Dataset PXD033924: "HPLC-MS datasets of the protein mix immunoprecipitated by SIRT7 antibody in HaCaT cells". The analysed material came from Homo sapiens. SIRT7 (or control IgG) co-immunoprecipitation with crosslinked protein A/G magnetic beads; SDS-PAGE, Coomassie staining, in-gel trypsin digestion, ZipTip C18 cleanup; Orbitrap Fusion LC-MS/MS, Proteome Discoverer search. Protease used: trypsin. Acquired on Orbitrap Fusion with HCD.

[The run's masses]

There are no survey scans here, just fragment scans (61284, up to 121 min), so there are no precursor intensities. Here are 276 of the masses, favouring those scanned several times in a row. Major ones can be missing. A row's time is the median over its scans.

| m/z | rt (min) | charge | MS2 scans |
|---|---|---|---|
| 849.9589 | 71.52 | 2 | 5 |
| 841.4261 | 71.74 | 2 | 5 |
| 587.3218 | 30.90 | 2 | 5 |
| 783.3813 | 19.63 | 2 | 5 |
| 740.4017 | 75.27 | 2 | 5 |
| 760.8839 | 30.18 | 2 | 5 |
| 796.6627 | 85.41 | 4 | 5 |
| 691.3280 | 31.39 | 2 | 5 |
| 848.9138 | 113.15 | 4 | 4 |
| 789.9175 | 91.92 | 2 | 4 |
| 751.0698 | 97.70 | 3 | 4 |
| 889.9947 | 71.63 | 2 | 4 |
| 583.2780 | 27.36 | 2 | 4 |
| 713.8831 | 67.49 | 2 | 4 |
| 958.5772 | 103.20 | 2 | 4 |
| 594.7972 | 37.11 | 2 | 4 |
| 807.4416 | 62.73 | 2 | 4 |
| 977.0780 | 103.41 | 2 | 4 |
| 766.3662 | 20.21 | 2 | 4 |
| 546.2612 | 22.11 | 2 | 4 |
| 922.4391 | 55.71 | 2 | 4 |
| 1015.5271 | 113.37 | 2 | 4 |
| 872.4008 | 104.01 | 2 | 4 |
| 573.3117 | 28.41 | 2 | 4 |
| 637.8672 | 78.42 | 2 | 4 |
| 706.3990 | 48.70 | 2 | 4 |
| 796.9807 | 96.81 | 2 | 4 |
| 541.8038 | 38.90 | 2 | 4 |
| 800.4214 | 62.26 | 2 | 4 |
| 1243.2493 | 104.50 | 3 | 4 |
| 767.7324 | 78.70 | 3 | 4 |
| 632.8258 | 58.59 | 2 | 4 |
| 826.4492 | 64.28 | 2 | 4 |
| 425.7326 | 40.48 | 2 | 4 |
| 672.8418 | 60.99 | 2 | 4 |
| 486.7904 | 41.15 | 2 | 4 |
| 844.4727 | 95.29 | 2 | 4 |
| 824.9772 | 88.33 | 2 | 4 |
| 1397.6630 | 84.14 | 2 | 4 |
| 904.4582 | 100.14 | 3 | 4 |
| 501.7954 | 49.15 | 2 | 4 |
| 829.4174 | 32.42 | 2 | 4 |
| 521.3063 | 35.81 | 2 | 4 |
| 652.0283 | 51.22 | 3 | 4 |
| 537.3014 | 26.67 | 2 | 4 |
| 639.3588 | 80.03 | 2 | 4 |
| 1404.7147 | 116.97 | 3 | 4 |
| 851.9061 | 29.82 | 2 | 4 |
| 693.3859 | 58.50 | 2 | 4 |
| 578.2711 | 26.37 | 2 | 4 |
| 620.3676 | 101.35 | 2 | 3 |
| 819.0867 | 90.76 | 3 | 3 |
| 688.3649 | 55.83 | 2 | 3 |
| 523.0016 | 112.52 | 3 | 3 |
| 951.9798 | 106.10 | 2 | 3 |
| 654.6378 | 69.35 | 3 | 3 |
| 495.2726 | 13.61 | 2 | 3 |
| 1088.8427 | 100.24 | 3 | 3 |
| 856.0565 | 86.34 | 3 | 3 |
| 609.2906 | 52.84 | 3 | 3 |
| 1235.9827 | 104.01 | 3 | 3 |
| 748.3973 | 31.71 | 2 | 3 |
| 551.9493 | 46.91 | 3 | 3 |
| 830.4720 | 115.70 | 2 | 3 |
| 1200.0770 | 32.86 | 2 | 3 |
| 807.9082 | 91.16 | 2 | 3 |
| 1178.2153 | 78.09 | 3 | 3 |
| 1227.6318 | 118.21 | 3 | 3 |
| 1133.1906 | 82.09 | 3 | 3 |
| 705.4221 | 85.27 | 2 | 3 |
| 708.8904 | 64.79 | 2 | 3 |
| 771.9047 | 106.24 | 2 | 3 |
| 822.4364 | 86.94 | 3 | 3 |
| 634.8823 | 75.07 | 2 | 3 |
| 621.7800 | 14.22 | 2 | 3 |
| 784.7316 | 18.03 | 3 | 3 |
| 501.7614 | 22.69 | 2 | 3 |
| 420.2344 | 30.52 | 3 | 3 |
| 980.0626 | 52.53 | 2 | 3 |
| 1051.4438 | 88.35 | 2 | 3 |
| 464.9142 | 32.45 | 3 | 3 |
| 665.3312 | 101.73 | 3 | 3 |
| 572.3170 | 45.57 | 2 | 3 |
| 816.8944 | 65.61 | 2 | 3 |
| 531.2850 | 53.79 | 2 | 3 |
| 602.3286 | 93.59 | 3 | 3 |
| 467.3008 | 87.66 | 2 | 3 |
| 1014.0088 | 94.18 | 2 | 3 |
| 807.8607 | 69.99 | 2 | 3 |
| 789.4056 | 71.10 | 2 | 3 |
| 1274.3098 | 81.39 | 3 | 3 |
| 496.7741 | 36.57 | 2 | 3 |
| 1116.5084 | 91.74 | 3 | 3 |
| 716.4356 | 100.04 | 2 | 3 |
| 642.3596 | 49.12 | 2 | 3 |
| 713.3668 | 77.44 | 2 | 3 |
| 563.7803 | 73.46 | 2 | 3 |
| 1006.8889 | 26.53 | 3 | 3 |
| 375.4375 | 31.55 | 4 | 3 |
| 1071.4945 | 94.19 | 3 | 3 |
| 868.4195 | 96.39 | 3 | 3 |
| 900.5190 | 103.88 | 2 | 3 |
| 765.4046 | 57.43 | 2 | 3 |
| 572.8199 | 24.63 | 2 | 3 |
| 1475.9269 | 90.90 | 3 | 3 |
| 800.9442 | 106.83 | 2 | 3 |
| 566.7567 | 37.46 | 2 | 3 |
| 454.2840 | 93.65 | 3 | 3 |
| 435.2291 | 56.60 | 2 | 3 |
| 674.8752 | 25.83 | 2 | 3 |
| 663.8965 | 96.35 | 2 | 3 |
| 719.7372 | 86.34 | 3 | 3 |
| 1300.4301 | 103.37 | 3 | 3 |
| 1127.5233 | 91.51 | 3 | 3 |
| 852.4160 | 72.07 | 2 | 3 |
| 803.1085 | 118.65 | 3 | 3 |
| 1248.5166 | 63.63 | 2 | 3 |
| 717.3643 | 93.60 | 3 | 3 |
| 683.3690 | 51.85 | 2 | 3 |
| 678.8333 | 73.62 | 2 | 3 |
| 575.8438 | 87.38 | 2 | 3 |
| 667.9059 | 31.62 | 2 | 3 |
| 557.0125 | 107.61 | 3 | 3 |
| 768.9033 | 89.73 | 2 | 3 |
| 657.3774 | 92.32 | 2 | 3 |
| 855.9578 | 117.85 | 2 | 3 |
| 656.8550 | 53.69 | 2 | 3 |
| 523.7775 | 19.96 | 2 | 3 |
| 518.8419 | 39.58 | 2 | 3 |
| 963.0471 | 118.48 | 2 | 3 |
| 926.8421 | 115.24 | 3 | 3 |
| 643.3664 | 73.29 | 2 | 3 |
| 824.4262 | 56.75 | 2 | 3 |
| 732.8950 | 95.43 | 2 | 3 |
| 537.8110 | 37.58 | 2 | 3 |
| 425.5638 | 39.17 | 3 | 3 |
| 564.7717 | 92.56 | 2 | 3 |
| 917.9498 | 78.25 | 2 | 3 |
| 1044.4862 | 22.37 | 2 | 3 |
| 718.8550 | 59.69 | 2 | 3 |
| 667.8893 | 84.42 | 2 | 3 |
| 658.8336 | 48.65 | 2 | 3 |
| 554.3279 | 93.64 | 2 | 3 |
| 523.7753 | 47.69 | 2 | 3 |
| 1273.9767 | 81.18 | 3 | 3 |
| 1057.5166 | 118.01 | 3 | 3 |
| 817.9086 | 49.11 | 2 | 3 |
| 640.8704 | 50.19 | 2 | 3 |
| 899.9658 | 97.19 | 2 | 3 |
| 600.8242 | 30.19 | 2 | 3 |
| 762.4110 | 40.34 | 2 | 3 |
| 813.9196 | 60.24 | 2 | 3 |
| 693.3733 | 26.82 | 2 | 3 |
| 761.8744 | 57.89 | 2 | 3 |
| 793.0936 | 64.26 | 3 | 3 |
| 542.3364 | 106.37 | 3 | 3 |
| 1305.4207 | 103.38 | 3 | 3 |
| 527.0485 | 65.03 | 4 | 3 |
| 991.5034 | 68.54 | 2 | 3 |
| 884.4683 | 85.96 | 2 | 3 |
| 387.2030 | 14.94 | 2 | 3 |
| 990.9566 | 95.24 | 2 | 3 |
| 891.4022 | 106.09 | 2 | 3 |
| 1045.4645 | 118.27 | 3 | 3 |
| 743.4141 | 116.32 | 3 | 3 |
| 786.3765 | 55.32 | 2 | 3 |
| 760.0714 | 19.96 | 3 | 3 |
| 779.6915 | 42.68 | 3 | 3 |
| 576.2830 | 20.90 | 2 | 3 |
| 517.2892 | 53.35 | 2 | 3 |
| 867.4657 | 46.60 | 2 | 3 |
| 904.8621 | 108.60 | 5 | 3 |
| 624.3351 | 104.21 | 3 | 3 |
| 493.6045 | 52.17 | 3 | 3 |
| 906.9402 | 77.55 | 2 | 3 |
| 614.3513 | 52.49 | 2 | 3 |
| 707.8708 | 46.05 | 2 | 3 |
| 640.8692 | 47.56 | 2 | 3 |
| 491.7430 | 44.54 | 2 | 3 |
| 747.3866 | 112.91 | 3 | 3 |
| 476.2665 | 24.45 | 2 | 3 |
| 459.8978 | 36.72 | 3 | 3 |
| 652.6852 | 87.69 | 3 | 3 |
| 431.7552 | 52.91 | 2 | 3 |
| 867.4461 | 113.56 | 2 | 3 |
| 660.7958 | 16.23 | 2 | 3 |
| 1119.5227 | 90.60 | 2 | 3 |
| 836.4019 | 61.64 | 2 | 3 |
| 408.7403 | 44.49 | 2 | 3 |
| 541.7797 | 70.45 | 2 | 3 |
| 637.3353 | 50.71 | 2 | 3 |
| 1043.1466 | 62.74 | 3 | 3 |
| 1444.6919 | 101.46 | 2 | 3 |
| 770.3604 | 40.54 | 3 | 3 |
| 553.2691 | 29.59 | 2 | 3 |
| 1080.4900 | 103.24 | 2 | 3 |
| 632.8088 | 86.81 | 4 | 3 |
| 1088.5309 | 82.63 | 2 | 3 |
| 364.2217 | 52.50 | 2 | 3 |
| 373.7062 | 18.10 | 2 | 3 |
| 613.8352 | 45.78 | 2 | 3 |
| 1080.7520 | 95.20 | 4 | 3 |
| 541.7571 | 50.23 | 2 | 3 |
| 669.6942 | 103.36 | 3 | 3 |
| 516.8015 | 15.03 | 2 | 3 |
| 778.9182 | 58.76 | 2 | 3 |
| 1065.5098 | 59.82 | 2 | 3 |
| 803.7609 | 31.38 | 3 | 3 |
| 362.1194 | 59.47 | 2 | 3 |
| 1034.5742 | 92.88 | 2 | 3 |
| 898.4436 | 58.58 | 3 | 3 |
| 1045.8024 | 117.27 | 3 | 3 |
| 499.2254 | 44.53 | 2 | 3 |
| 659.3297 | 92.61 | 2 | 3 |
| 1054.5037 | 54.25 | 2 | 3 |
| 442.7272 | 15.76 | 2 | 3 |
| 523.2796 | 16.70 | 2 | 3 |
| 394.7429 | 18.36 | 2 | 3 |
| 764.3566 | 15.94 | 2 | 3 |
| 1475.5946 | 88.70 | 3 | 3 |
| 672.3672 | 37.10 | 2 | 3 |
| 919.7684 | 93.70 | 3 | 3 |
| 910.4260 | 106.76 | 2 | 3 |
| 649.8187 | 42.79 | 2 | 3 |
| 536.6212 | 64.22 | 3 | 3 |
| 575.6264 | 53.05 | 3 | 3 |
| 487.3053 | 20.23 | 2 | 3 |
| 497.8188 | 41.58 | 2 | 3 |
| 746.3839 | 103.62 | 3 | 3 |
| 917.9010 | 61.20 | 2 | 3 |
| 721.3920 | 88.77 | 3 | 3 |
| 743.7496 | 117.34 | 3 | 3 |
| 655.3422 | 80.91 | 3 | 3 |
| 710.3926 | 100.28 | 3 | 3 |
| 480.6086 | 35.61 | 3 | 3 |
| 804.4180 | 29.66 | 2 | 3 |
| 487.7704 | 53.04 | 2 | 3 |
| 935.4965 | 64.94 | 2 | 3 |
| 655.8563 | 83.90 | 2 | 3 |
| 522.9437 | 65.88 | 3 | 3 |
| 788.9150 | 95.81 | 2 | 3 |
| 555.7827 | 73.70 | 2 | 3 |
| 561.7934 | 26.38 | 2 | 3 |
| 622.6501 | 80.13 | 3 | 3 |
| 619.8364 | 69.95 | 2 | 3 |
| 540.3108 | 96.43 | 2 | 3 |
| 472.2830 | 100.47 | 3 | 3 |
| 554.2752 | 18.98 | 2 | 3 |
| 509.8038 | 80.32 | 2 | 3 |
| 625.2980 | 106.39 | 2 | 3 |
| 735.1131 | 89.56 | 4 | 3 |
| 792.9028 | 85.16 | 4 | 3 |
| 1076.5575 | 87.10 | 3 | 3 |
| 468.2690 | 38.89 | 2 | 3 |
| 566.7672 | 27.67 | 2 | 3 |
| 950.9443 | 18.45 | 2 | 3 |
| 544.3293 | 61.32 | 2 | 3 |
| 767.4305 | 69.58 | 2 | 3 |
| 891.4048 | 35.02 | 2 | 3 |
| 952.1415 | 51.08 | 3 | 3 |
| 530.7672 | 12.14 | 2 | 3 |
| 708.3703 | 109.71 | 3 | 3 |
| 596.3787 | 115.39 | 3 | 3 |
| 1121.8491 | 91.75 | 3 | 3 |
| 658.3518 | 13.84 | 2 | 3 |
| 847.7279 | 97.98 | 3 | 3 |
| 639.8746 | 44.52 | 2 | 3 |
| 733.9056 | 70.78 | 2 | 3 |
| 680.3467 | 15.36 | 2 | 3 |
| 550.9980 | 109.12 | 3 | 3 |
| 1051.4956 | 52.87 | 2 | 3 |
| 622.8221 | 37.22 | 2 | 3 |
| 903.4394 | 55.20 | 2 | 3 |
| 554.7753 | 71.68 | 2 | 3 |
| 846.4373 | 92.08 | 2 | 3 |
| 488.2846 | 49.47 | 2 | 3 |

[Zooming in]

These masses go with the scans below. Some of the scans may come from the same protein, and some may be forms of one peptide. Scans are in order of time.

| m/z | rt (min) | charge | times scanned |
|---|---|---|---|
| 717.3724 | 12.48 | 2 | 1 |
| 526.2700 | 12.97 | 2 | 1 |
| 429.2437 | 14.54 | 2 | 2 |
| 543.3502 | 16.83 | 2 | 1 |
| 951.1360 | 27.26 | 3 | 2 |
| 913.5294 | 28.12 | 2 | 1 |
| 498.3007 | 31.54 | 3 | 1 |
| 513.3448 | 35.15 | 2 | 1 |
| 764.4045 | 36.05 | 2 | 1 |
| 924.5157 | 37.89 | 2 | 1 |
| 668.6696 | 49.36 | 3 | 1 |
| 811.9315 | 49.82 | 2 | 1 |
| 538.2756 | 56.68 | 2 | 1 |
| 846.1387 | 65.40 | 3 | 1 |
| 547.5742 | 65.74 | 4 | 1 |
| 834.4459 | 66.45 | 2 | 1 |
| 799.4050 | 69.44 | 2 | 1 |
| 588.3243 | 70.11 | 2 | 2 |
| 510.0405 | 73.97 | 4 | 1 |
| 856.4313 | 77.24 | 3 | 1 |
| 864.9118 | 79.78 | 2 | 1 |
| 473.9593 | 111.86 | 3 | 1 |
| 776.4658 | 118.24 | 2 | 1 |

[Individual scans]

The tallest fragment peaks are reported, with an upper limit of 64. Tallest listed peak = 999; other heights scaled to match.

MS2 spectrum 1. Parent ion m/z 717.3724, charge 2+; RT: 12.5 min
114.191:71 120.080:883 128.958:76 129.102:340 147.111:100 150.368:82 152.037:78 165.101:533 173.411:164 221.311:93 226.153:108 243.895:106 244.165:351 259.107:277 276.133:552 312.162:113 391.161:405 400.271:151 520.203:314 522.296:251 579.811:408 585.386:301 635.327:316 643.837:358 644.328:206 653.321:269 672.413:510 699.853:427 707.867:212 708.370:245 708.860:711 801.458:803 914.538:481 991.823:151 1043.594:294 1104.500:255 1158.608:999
Putative peptide: FQDELESGKRPK
Chance of being right: 99%
Annotated peaks:
mz,ion
120.080,imm. F
129.102,y1-H2O
147.111,y1
226.153,y2-H2O
244.165,y2
259.107,b2-NH3
276.133,b2
391.161,b3
400.271,y3
520.203,b4
522.296,y9++
579.811,y10++
585.386,y5
635.327,b11-H2O++
643.837,y11++
644.328,b11++
672.413,y6
708.370,precursor-H2O++
708.860,precursor-NH3++
801.458,y7
914.538,y8
1043.594,y9
1158.608,y10

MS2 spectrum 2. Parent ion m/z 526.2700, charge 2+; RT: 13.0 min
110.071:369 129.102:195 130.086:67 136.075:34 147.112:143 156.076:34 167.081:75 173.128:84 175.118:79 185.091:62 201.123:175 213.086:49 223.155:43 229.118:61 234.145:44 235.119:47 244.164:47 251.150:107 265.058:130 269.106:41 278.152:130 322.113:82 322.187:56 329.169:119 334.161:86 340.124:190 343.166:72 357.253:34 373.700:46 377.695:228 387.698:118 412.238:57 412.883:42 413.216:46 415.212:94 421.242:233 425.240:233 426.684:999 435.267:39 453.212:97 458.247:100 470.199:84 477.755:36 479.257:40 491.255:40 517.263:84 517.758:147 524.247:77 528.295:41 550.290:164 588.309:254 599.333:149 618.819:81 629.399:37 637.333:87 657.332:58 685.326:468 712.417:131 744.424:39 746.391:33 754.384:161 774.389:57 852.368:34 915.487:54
Putative peptide: SDHLALHMK
Chance of being right: 99%
Annotated peaks:
mz,ion
110.071,imm. H
129.102,y1-H2O
130.086,y1-NH3
147.112,y1
278.152,y2
322.113,b3-H2O
322.187,int. HLA
340.124,b3
387.698,b7++
415.212,y3
425.240,y7++
453.212,b4
517.263,precursor-H2O++
517.758,precursor-NH3++
524.247,b5
528.295,y4
599.333,y5
637.333,b6
712.417,y6
746.391,a7
774.389,b7

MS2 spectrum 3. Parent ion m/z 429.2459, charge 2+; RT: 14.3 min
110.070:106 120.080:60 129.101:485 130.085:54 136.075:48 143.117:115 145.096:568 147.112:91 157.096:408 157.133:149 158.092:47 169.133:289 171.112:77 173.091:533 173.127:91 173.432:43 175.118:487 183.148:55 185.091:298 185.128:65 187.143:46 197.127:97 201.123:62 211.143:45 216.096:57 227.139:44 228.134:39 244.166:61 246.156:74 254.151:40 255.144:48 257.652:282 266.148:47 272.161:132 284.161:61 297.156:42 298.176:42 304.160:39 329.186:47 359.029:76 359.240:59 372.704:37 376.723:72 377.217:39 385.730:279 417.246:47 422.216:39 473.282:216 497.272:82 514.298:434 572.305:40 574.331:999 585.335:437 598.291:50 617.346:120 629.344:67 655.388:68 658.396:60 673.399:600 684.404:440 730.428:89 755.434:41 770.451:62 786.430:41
Putative peptide: SPVTNIAR
Chance of being right: 99%
Annotated peaks:
mz,ion
157.096,a2
158.092,y1-NH3
175.118,y1
185.091,b2
246.156,y2
266.148,b3-H2O
284.161,b3
298.176,int. PVT
359.240,y3
376.723,y7-H2O++
377.217,y7-NH3++
385.730,y7++
473.282,y4
574.331,y5
655.388,y6-H2O
673.399,y6
770.451,y7
Probably co-isolated: TAVAPIER, 2+, precursor 428.75. Ions: b2 173.091, b3 272.161, y2 304.160, y3 417.246, y4 514.298, y5 585.335, y6 684.404

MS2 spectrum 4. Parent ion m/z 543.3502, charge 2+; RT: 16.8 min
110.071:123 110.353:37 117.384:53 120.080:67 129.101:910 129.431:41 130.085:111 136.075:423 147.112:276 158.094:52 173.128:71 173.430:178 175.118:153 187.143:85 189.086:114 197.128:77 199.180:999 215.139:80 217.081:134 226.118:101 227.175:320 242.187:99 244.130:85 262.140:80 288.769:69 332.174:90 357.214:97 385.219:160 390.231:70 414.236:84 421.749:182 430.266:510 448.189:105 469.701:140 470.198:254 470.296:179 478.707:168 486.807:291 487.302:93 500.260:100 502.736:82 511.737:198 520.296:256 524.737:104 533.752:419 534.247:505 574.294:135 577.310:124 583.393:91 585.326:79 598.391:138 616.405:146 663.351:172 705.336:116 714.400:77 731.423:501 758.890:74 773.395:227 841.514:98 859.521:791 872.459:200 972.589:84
Putative peptide: IIKDILKDK
Chance of being right: 99%
Annotated peaks:
mz,ion
129.101,y1-H2O
130.085,y1-NH3
147.112,y1
199.180,a2
227.175,b2
242.187,int. IK
244.130,y2-H2O
262.140,y2
357.214,y6-H2O++
390.231,y3
421.749,y7-NH3++
430.266,y7++
470.296,b4
486.807,y8++
598.391,y5-H2O
616.405,y5
714.400,y6-NH3
731.423,y6
841.514,y7-H2O
859.521,y7

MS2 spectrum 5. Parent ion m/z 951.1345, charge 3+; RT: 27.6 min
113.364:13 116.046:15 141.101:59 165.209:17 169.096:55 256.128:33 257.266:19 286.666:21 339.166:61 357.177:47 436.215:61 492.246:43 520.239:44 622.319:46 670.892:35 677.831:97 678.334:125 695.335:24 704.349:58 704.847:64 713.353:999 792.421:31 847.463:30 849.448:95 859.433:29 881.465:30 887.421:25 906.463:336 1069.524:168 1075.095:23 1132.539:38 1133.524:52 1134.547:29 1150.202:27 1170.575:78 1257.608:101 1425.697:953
Putative peptide: unidentified

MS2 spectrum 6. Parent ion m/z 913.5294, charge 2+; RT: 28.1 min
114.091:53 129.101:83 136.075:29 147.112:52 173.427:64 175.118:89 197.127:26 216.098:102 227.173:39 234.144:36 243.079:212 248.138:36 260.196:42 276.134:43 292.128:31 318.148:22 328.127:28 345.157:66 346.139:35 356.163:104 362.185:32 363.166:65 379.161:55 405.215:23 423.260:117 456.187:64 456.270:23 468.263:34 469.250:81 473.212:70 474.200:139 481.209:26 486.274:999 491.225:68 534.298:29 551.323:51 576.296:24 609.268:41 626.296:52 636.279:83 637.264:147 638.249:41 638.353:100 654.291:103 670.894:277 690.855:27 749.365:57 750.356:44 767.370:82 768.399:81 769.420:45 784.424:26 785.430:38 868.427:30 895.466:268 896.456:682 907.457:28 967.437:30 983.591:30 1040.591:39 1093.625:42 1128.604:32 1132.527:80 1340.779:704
Putative peptide: no reliable match

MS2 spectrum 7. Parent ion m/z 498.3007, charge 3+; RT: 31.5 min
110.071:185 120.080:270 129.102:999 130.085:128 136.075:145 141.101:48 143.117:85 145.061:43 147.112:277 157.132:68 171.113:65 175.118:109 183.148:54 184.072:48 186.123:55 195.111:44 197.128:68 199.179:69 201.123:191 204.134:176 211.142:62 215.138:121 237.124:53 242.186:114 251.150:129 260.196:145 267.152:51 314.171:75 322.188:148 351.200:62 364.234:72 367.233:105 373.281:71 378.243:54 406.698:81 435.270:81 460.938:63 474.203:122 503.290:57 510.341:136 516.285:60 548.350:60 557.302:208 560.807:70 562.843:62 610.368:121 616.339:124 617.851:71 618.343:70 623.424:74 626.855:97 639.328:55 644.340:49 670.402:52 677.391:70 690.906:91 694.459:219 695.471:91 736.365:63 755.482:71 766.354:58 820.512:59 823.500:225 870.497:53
Putative peptide: LKGSGNLEAIHIIK
Chance of being right: 99%
Annotated peaks:
mz,ion
110.071,imm. H
129.102,y1-H2O
130.085,y1-NH3
141.101,b3-H2O++
147.112,y1
242.186,b2
260.196,y2
314.171,int. LEA
322.188,int. AIH
364.234,int. IHI
373.281,y3
435.270,int. AIHI
510.341,y4
557.302,b6
560.807,b11++
623.424,y5
694.459,y6
823.500,y7

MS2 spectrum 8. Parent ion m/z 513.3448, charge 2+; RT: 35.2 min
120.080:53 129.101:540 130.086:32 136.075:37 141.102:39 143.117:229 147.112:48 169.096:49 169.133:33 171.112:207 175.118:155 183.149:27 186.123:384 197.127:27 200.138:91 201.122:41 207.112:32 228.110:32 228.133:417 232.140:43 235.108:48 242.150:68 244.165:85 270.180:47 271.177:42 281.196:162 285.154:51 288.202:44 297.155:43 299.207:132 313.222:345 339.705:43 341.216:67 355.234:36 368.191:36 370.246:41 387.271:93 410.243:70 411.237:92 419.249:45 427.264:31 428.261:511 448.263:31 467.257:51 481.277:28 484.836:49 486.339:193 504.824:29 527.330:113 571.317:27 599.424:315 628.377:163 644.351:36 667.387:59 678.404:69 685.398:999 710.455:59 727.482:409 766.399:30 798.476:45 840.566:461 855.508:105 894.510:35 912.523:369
Putative peptide: GKLQLVVLR
Chance of being right: 99%
Annotated peaks:
mz,ion
169.096,b2-NH3
175.118,y1
186.123,b2
271.177,y2-NH3
281.196,b3-H2O
288.202,y2
299.207,b3
341.216,int. QLV
355.234,int. LQL
370.246,y3-NH3
387.271,y3
410.243,b4-NH3
427.264,b4
484.836,y8++
486.339,y4
599.424,y5
710.455,y6-NH3
727.482,y6
840.566,y7

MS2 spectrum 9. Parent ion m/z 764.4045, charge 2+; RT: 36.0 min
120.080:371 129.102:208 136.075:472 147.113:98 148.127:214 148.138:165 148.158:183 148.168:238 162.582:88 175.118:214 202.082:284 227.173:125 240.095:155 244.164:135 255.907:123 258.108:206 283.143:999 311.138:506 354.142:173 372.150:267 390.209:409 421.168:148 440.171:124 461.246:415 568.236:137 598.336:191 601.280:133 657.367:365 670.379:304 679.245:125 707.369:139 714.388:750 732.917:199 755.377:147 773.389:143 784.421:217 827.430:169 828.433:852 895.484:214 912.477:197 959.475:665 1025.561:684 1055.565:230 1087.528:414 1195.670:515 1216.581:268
Putative peptide: NSSTIIQNPVETPK
Chance of being right: 99%
Annotated peaks:
mz,ion
129.102,y1-H2O
147.113,y1
202.082,b2
244.164,y2
372.150,b4-H2O
670.379,y6
784.421,y7
912.477,y8
1025.561,y9
Probably co-isolated: FYEQMNGPVAGASR, 2+, precursor 763.86. Ions: y1 175.118, b2 311.138, y4 390.209, y5 461.246, b4 568.236, y7 657.367, y8 714.388, y9 828.433, y10 959.475, y11 1087.528

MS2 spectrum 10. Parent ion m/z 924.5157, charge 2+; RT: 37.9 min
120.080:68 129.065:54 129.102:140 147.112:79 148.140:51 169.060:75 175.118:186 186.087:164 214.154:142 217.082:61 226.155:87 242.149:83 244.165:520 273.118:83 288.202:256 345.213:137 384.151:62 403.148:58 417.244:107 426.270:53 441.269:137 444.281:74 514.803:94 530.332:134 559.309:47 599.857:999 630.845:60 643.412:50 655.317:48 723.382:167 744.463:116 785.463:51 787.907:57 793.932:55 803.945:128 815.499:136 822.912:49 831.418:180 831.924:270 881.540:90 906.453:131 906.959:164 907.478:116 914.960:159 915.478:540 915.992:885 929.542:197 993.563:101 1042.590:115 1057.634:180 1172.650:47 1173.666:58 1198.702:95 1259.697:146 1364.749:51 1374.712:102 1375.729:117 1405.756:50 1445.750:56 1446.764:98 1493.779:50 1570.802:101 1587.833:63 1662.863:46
Putative peptide: QIIEQDKHALLDVTPK
Chance of being right: 99%
Annotated peaks:
mz,ion
129.102,y1-H2O
147.112,y1
214.154,a2
226.155,y2-H2O
242.149,b2
244.165,y2
345.213,y3
426.270,y4-H2O
441.269,int. LLDV
444.281,y4
559.309,y5
785.463,y7
793.932,b14-H2O++
803.945,y14++
915.992,precursor-NH3++
993.563,y9
1364.749,y12
1493.779,y13
1587.833,b14-NH3

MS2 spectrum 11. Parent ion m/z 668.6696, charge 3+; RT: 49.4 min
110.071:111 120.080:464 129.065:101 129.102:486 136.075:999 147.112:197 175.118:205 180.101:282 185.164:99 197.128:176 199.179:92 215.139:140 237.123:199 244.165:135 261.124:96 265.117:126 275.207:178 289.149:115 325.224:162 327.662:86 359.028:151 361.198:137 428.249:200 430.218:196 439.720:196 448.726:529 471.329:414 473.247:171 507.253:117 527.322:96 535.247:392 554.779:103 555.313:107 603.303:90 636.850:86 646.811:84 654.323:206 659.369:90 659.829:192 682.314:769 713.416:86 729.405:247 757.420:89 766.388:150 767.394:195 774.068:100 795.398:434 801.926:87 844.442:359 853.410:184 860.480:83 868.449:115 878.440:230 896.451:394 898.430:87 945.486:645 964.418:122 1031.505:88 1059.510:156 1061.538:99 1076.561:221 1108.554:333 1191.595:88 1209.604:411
Putative peptide: RGFC[+71.0371]FITYTDEEPVKK
Chance of being right: 90%
Annotated peaks:
mz,ion
120.080,imm. F
129.102,y1-H2O
136.075,imm. Y
147.112,y1
197.128,int. PV
215.139,int. IT
237.123,int. TY-CO
265.117,int. TY
275.207,y2
325.224,int. PVK
361.198,b3
439.720,b7-H2O++
448.726,b7++
471.329,y4
473.247,y8++
507.253,a4
535.247,b4
554.779,y9++
654.323,a5
682.314,b5
795.398,b6
844.442,y7
868.449,a7
878.440,b7-H2O
896.451,b7
945.486,y8
1059.510,b8
1108.554,y9
1191.595,y10-H2O
1209.604,y10

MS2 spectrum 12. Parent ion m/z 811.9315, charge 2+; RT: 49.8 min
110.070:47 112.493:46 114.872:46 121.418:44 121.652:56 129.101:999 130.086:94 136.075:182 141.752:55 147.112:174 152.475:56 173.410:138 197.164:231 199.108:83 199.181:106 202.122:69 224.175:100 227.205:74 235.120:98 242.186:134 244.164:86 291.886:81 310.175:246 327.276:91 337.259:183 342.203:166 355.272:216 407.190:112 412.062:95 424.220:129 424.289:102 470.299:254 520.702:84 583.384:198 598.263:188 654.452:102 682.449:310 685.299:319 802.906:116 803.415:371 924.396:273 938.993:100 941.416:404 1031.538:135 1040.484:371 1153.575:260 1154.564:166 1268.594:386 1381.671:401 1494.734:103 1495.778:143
Putative peptide: KLLDLVQQSC[+71.0371]NYK
Chance of being right: 90%
Annotated peaks:
mz,ion
129.101,y1-H2O
130.086,y1-NH3
136.075,imm. Y
147.112,y1
224.175,b2-H2O
242.186,b2
310.175,y2
327.276,a3
337.259,b3-H2O
342.203,int. LLD
355.272,b3
407.190,y3-NH3
424.220,y3
470.299,b4
583.384,b5
598.263,y4
654.452,a6
682.449,b6
685.299,y5
803.415,precursor-NH3++
924.396,y7-NH3
941.416,y7
1040.484,y8
1153.575,y9
1268.594,y10
1381.671,y11

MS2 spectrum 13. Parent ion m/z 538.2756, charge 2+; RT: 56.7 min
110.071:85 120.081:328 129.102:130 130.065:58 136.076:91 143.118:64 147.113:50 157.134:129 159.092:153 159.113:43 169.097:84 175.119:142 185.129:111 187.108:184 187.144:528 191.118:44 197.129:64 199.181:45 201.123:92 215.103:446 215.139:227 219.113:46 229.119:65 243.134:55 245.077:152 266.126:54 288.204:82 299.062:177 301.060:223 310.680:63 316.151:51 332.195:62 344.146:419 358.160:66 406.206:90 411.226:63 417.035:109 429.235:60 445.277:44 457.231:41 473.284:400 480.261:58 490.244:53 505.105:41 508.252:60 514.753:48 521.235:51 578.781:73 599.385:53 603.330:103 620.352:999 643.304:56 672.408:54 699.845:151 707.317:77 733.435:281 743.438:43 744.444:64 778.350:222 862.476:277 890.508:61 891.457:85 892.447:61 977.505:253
Putative peptide: DLAFEVPER
Chance of being right: 45%
Annotated peaks:
mz,ion
120.081,imm. F
175.119,y1
201.123,a2
229.119,b2
Probably co-isolated: VDEIFGQLR, 2+, precursor 538.79. Ions: b2 215.103, y2 288.204, b3 344.146, b4 457.231, y4 473.284, y5 620.352, y6 733.435, y7 862.476, y8 977.505

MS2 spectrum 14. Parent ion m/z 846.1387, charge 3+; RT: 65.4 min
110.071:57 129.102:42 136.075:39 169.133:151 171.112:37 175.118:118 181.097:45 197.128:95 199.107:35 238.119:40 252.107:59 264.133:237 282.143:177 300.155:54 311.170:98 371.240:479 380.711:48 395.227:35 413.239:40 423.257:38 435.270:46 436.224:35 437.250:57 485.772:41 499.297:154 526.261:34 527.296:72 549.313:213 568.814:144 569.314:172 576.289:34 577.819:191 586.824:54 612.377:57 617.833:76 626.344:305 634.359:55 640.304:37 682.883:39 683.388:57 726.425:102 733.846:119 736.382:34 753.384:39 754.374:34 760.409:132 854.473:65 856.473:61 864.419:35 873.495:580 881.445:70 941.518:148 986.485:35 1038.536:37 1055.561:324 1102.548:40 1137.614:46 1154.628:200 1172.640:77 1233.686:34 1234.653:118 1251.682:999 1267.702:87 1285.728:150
Putative peptide: LAIHNPNLPTTLPVNSQNIQPVR
Chance of being right: 99%
Annotated peaks:
mz,ion
110.071,imm. H
169.133,int. PV-CO
171.112,int. PT-CO
175.118,y1
181.097,int. PT-H2O
197.128,int. PV
199.107,int. PT
252.107,int. HN
282.143,int. PTT-H2O
300.155,int. PTT
311.170,int. PVN
371.240,y3
380.711,b7++
413.239,int. LPTT
435.270,b4
437.250,b8++
485.772,b9++
499.297,y4
526.261,int. PVNSQ
527.296,b10-H2O++
549.313,b5
568.814,y10-H2O++
569.314,y10-H2O++ M+1
577.819,y10++
586.824,b11++
612.377,y5
617.833,y11-NH3++
626.344,y11++
634.359,b12-H2O++
640.304,int. PVNSQN
682.883,y12++
683.388,b13-NH3++
726.425,y6
760.409,b7
854.473,y7
856.473,b8-NH3
873.495,b8
941.518,y8
1038.536,y9-NH3
1055.561,y9
1137.614,y10-NH3
1154.628,y10
1172.640,b11
1234.653,y11-NH3
1251.682,y11
1267.702,b12-H2O
1285.728,b12

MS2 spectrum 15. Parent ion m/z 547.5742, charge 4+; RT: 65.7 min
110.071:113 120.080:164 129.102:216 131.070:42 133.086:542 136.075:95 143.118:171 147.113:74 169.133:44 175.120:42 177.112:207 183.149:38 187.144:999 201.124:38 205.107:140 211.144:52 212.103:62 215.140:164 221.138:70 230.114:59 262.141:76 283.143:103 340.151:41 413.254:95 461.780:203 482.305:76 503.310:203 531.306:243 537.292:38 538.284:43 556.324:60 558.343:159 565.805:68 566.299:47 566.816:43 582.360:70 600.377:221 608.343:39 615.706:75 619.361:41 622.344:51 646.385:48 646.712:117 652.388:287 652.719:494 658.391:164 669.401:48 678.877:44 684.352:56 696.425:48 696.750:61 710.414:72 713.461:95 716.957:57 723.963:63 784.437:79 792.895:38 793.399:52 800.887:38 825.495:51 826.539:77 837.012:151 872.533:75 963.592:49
Putative peptide: TLQTAPEKELIHLLPIKDK
Chance of being right: 99%
Annotated peaks:
mz,ion
110.071,imm. H
129.102,y1-H2O
147.113,y1
187.144,a2
215.140,b2
262.141,y2
482.305,y8++
503.310,y4
558.343,y14+++
582.360,y5-H2O
600.377,y5
615.706,y16+++
658.391,y17+++
696.425,y6-NH3
710.414,int. PEKELI
713.461,y6
723.963,y12++
826.539,y7
837.012,y14++
872.533,y15++
963.592,y8

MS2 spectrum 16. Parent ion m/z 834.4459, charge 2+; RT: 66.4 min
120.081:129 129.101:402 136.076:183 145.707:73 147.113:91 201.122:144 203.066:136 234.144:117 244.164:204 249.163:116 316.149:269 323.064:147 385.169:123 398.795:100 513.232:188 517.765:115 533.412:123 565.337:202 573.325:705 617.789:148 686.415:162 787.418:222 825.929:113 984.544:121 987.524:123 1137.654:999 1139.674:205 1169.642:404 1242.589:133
Putative peptide: SDISQPSGPLLPELSK
Chance of being right: 90%
Annotated peaks:
mz,ion
129.101,y1-H2O
147.113,y1
201.122,int. IS
203.066,b2
234.144,y2
316.149,b3
385.169,b4-H2O
513.232,b5-H2O
565.337,int. PSGPLL
573.325,y5
686.415,y6
825.929,precursor-NH3++
1137.654,y11

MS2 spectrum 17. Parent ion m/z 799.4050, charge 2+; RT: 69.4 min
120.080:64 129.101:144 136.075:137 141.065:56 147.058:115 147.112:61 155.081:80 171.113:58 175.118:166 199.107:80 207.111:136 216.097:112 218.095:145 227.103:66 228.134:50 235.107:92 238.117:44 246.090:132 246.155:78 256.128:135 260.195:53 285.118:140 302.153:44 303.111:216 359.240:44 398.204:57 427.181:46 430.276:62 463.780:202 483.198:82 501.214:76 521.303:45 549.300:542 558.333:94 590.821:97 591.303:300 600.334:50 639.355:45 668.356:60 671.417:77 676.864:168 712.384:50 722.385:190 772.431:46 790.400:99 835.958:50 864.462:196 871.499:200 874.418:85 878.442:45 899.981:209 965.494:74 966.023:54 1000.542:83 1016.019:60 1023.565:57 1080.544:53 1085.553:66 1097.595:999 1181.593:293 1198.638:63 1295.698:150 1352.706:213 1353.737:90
Putative peptide: C[+71.0371]AGPTPEAELQALAR
Chance of being right: 90%
Annotated peaks:
mz,ion
147.058,a1
155.081,int. GP
171.113,int. PT-CO
175.118,y1
199.107,int. PT
218.095,a2
227.103,int. PE
238.117,int. GPT-H2O
246.090,b2
246.155,y2
256.128,int. GPT
303.111,b3
359.240,y3
427.181,int. PEAE
430.276,y4
483.198,b5-H2O
501.214,b5
549.300,y10++
558.333,y5
590.821,y11-H2O++
591.303,y11-NH3++
639.355,y12-H2O++
668.356,y13-NH3++
671.417,y6
676.864,y13++
712.384,y14++
790.400,precursor-H2O++
871.499,y8
1000.542,y9
1097.595,y10
1198.638,y11
1295.698,y12
1352.706,y13

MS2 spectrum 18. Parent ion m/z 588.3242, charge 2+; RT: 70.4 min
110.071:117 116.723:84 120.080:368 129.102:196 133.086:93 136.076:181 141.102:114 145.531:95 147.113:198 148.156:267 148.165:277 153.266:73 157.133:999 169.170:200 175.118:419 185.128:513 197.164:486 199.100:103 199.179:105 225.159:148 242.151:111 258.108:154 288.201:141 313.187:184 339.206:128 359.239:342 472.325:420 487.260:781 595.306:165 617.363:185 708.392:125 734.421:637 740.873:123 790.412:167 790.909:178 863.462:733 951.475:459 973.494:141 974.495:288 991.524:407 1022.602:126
Putative peptide: ALQEFDLALR
Chance of being right: 99%
Annotated peaks:
mz,ion
120.080,imm. F
157.133,a2
175.118,y1
185.128,b2
242.151,int. LQ
258.108,int. QE
288.201,y2
313.187,b3
359.239,y3
472.325,y4
487.260,y8-H2O++
734.421,y6
863.462,y7
974.495,y8-NH3
991.524,y8

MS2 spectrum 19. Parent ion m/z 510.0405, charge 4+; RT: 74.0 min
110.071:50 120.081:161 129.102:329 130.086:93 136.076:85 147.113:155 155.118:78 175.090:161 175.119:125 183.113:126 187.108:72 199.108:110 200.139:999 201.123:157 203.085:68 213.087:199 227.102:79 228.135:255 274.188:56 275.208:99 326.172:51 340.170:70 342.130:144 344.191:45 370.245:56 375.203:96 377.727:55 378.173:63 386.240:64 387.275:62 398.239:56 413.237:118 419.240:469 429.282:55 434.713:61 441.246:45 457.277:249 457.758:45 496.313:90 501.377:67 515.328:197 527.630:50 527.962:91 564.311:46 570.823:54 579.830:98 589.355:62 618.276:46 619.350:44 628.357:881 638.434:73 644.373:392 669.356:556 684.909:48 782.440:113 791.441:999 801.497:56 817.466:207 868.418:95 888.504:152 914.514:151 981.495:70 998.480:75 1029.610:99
Putative peptide: SKGLAPDLPEDLYHLIKK
Chance of being right: 99%
Annotated peaks:
mz,ion
110.071,imm. H
129.102,y1-H2O
130.086,y1-NH3
136.076,imm. Y
147.113,y1
199.108,b2-NH3
275.208,y2
326.172,int. PDL
342.130,int. PED
370.245,int. KGLA
386.240,b4
419.240,y10+++
429.282,a5
457.277,b5
501.377,y4
527.630,y13+++
527.962,y13+++ M+1
570.823,y9-H2O++
579.830,y9++
618.276,int. PEDLY
619.350,y10-H2O++
628.357,y10++
638.434,y5
669.356,b7
782.440,b8
801.497,y6
1029.610,y8
Probably co-isolated: NLFEQLVR, 2+, precursor 509.79. Ions: y1 175.119, b2 228.135, y2 274.188, b3 375.203, y3 387.275, y4 515.328, y5 644.373, y6 791.441

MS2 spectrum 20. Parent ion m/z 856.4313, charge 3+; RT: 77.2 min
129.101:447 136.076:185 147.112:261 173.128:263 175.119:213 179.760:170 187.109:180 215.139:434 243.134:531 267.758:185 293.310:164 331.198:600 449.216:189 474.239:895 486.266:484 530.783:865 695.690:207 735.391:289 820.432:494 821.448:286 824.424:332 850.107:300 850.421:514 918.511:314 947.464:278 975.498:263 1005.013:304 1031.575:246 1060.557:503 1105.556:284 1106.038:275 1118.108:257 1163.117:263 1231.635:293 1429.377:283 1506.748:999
Putative peptide: none found

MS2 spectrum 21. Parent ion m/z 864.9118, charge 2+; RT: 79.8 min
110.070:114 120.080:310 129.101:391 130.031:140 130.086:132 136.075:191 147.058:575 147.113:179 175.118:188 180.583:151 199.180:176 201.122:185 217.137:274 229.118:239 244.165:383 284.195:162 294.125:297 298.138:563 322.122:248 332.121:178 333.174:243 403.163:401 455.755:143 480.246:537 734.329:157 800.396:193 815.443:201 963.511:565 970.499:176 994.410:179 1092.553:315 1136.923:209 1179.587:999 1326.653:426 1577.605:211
Putative peptide: IDC[+71.0371]FSEVPTSVFGEK
Chance of being right: 90%
Annotated peaks:
mz,ion
120.080,imm. F
129.101,y1-H2O
130.086,y1-NH3
147.113,y1
201.122,a2
229.118,b2
294.125,int. C[+71.0371]F-CO
322.122,int. C[+71.0371]F
333.174,y3
403.163,b3
480.246,y4
963.511,y9
1092.553,y10
1179.587,y11
1326.653,y12

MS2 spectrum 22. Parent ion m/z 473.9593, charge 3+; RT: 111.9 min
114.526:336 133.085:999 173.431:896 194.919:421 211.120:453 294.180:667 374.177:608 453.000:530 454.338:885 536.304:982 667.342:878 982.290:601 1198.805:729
Putative peptide: KLVIVSLMELFK
Chance of being right: 90%
Annotated peaks:
mz,ion
294.180,y2
374.177,int. LME
454.338,b4
536.304,y4
667.342,y5

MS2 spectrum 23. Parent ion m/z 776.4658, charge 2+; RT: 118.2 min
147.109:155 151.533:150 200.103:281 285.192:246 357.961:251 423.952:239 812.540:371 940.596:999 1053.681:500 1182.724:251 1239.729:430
Putative peptide: AAGLGELGAALLQLVR
Chance of being right: 90%
Annotated peaks:
mz,ion
200.103,b3
812.540,y7
940.596,y9
1053.681,y10
1182.724,y11
1239.729,y12

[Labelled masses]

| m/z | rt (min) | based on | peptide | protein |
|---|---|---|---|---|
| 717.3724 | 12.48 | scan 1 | FQDELESGKRPK | U2SURP |
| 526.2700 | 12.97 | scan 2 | SDHLALHMK | KLF5 (or a close relative) |
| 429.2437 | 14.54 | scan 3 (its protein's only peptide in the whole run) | SPVTNIAR | AP2M1 (rests on one peptide) |
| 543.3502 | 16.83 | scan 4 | IIKDILKDK | PRPF40A |
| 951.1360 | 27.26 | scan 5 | not assigned | - |
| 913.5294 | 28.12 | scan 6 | not assigned | - |
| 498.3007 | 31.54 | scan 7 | LKGSGNLEAIHIIK | CCT2 |
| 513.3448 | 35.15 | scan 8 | GKLQLVVLR | TJP2 |
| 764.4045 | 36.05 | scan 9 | NSSTIIQNPVETPK | COIL |
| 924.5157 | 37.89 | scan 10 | QIIEQDKHALLDVTPK | TJP2 |
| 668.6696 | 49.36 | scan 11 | RGFC[+71.0371]FITYTDEEPVKK | HNRNPDL |
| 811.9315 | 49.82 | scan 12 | KLLDLVQQSC[+71.0371]NYK | SNU13 |
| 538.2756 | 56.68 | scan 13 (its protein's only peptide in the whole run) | DLAFEVPER (only a guess) | KANSL3, if the peptide is right (rests on one peptide) |
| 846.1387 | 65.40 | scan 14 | LAIHNPNLPTTLPVNSQNIQPVR | KLF5 |
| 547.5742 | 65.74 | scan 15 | TLQTAPEKELIHLLPIKDK | NOC3L |
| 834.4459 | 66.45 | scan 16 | SDISQPSGPLLPELSK | ZNF106 |
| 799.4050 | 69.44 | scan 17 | C[+71.0371]AGPTPEAELQALAR | RRS1 |
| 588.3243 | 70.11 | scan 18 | ALQEFDLALR | DDX27 |
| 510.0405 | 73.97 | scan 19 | SKGLAPDLPEDLYHLIKK | RPS13 |
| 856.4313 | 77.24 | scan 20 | not assigned | - |
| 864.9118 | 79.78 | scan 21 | IDC[+71.0371]FSEVPTSVFGEK | NOP56 |
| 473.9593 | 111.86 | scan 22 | KLVIVSLMELFK | NOC3L |
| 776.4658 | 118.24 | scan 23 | AAGLGELGAALLQLVR | ESRRA |

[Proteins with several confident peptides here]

- Scans 2 and 14: 2 peptides of Krueppel-like factor 5 (KLF5, Q13887). These scans cover residues 336-358 and 445-453 of its 457 residues. 1 of the peptides could also come from a close relative.
- Scans 8 and 10: 2 peptides of Tight junction protein 2 (TJP2, Q9UDY2). These scans cover residues 375-383 and 781-796 of its 1190 residues.
- Scans 15 and 22: 2 peptides of Nucleolar complex protein 3 homolog (NOC3L, Q8WTT2). These scans cover residues 140-158 and 256-267 of its 800 residues.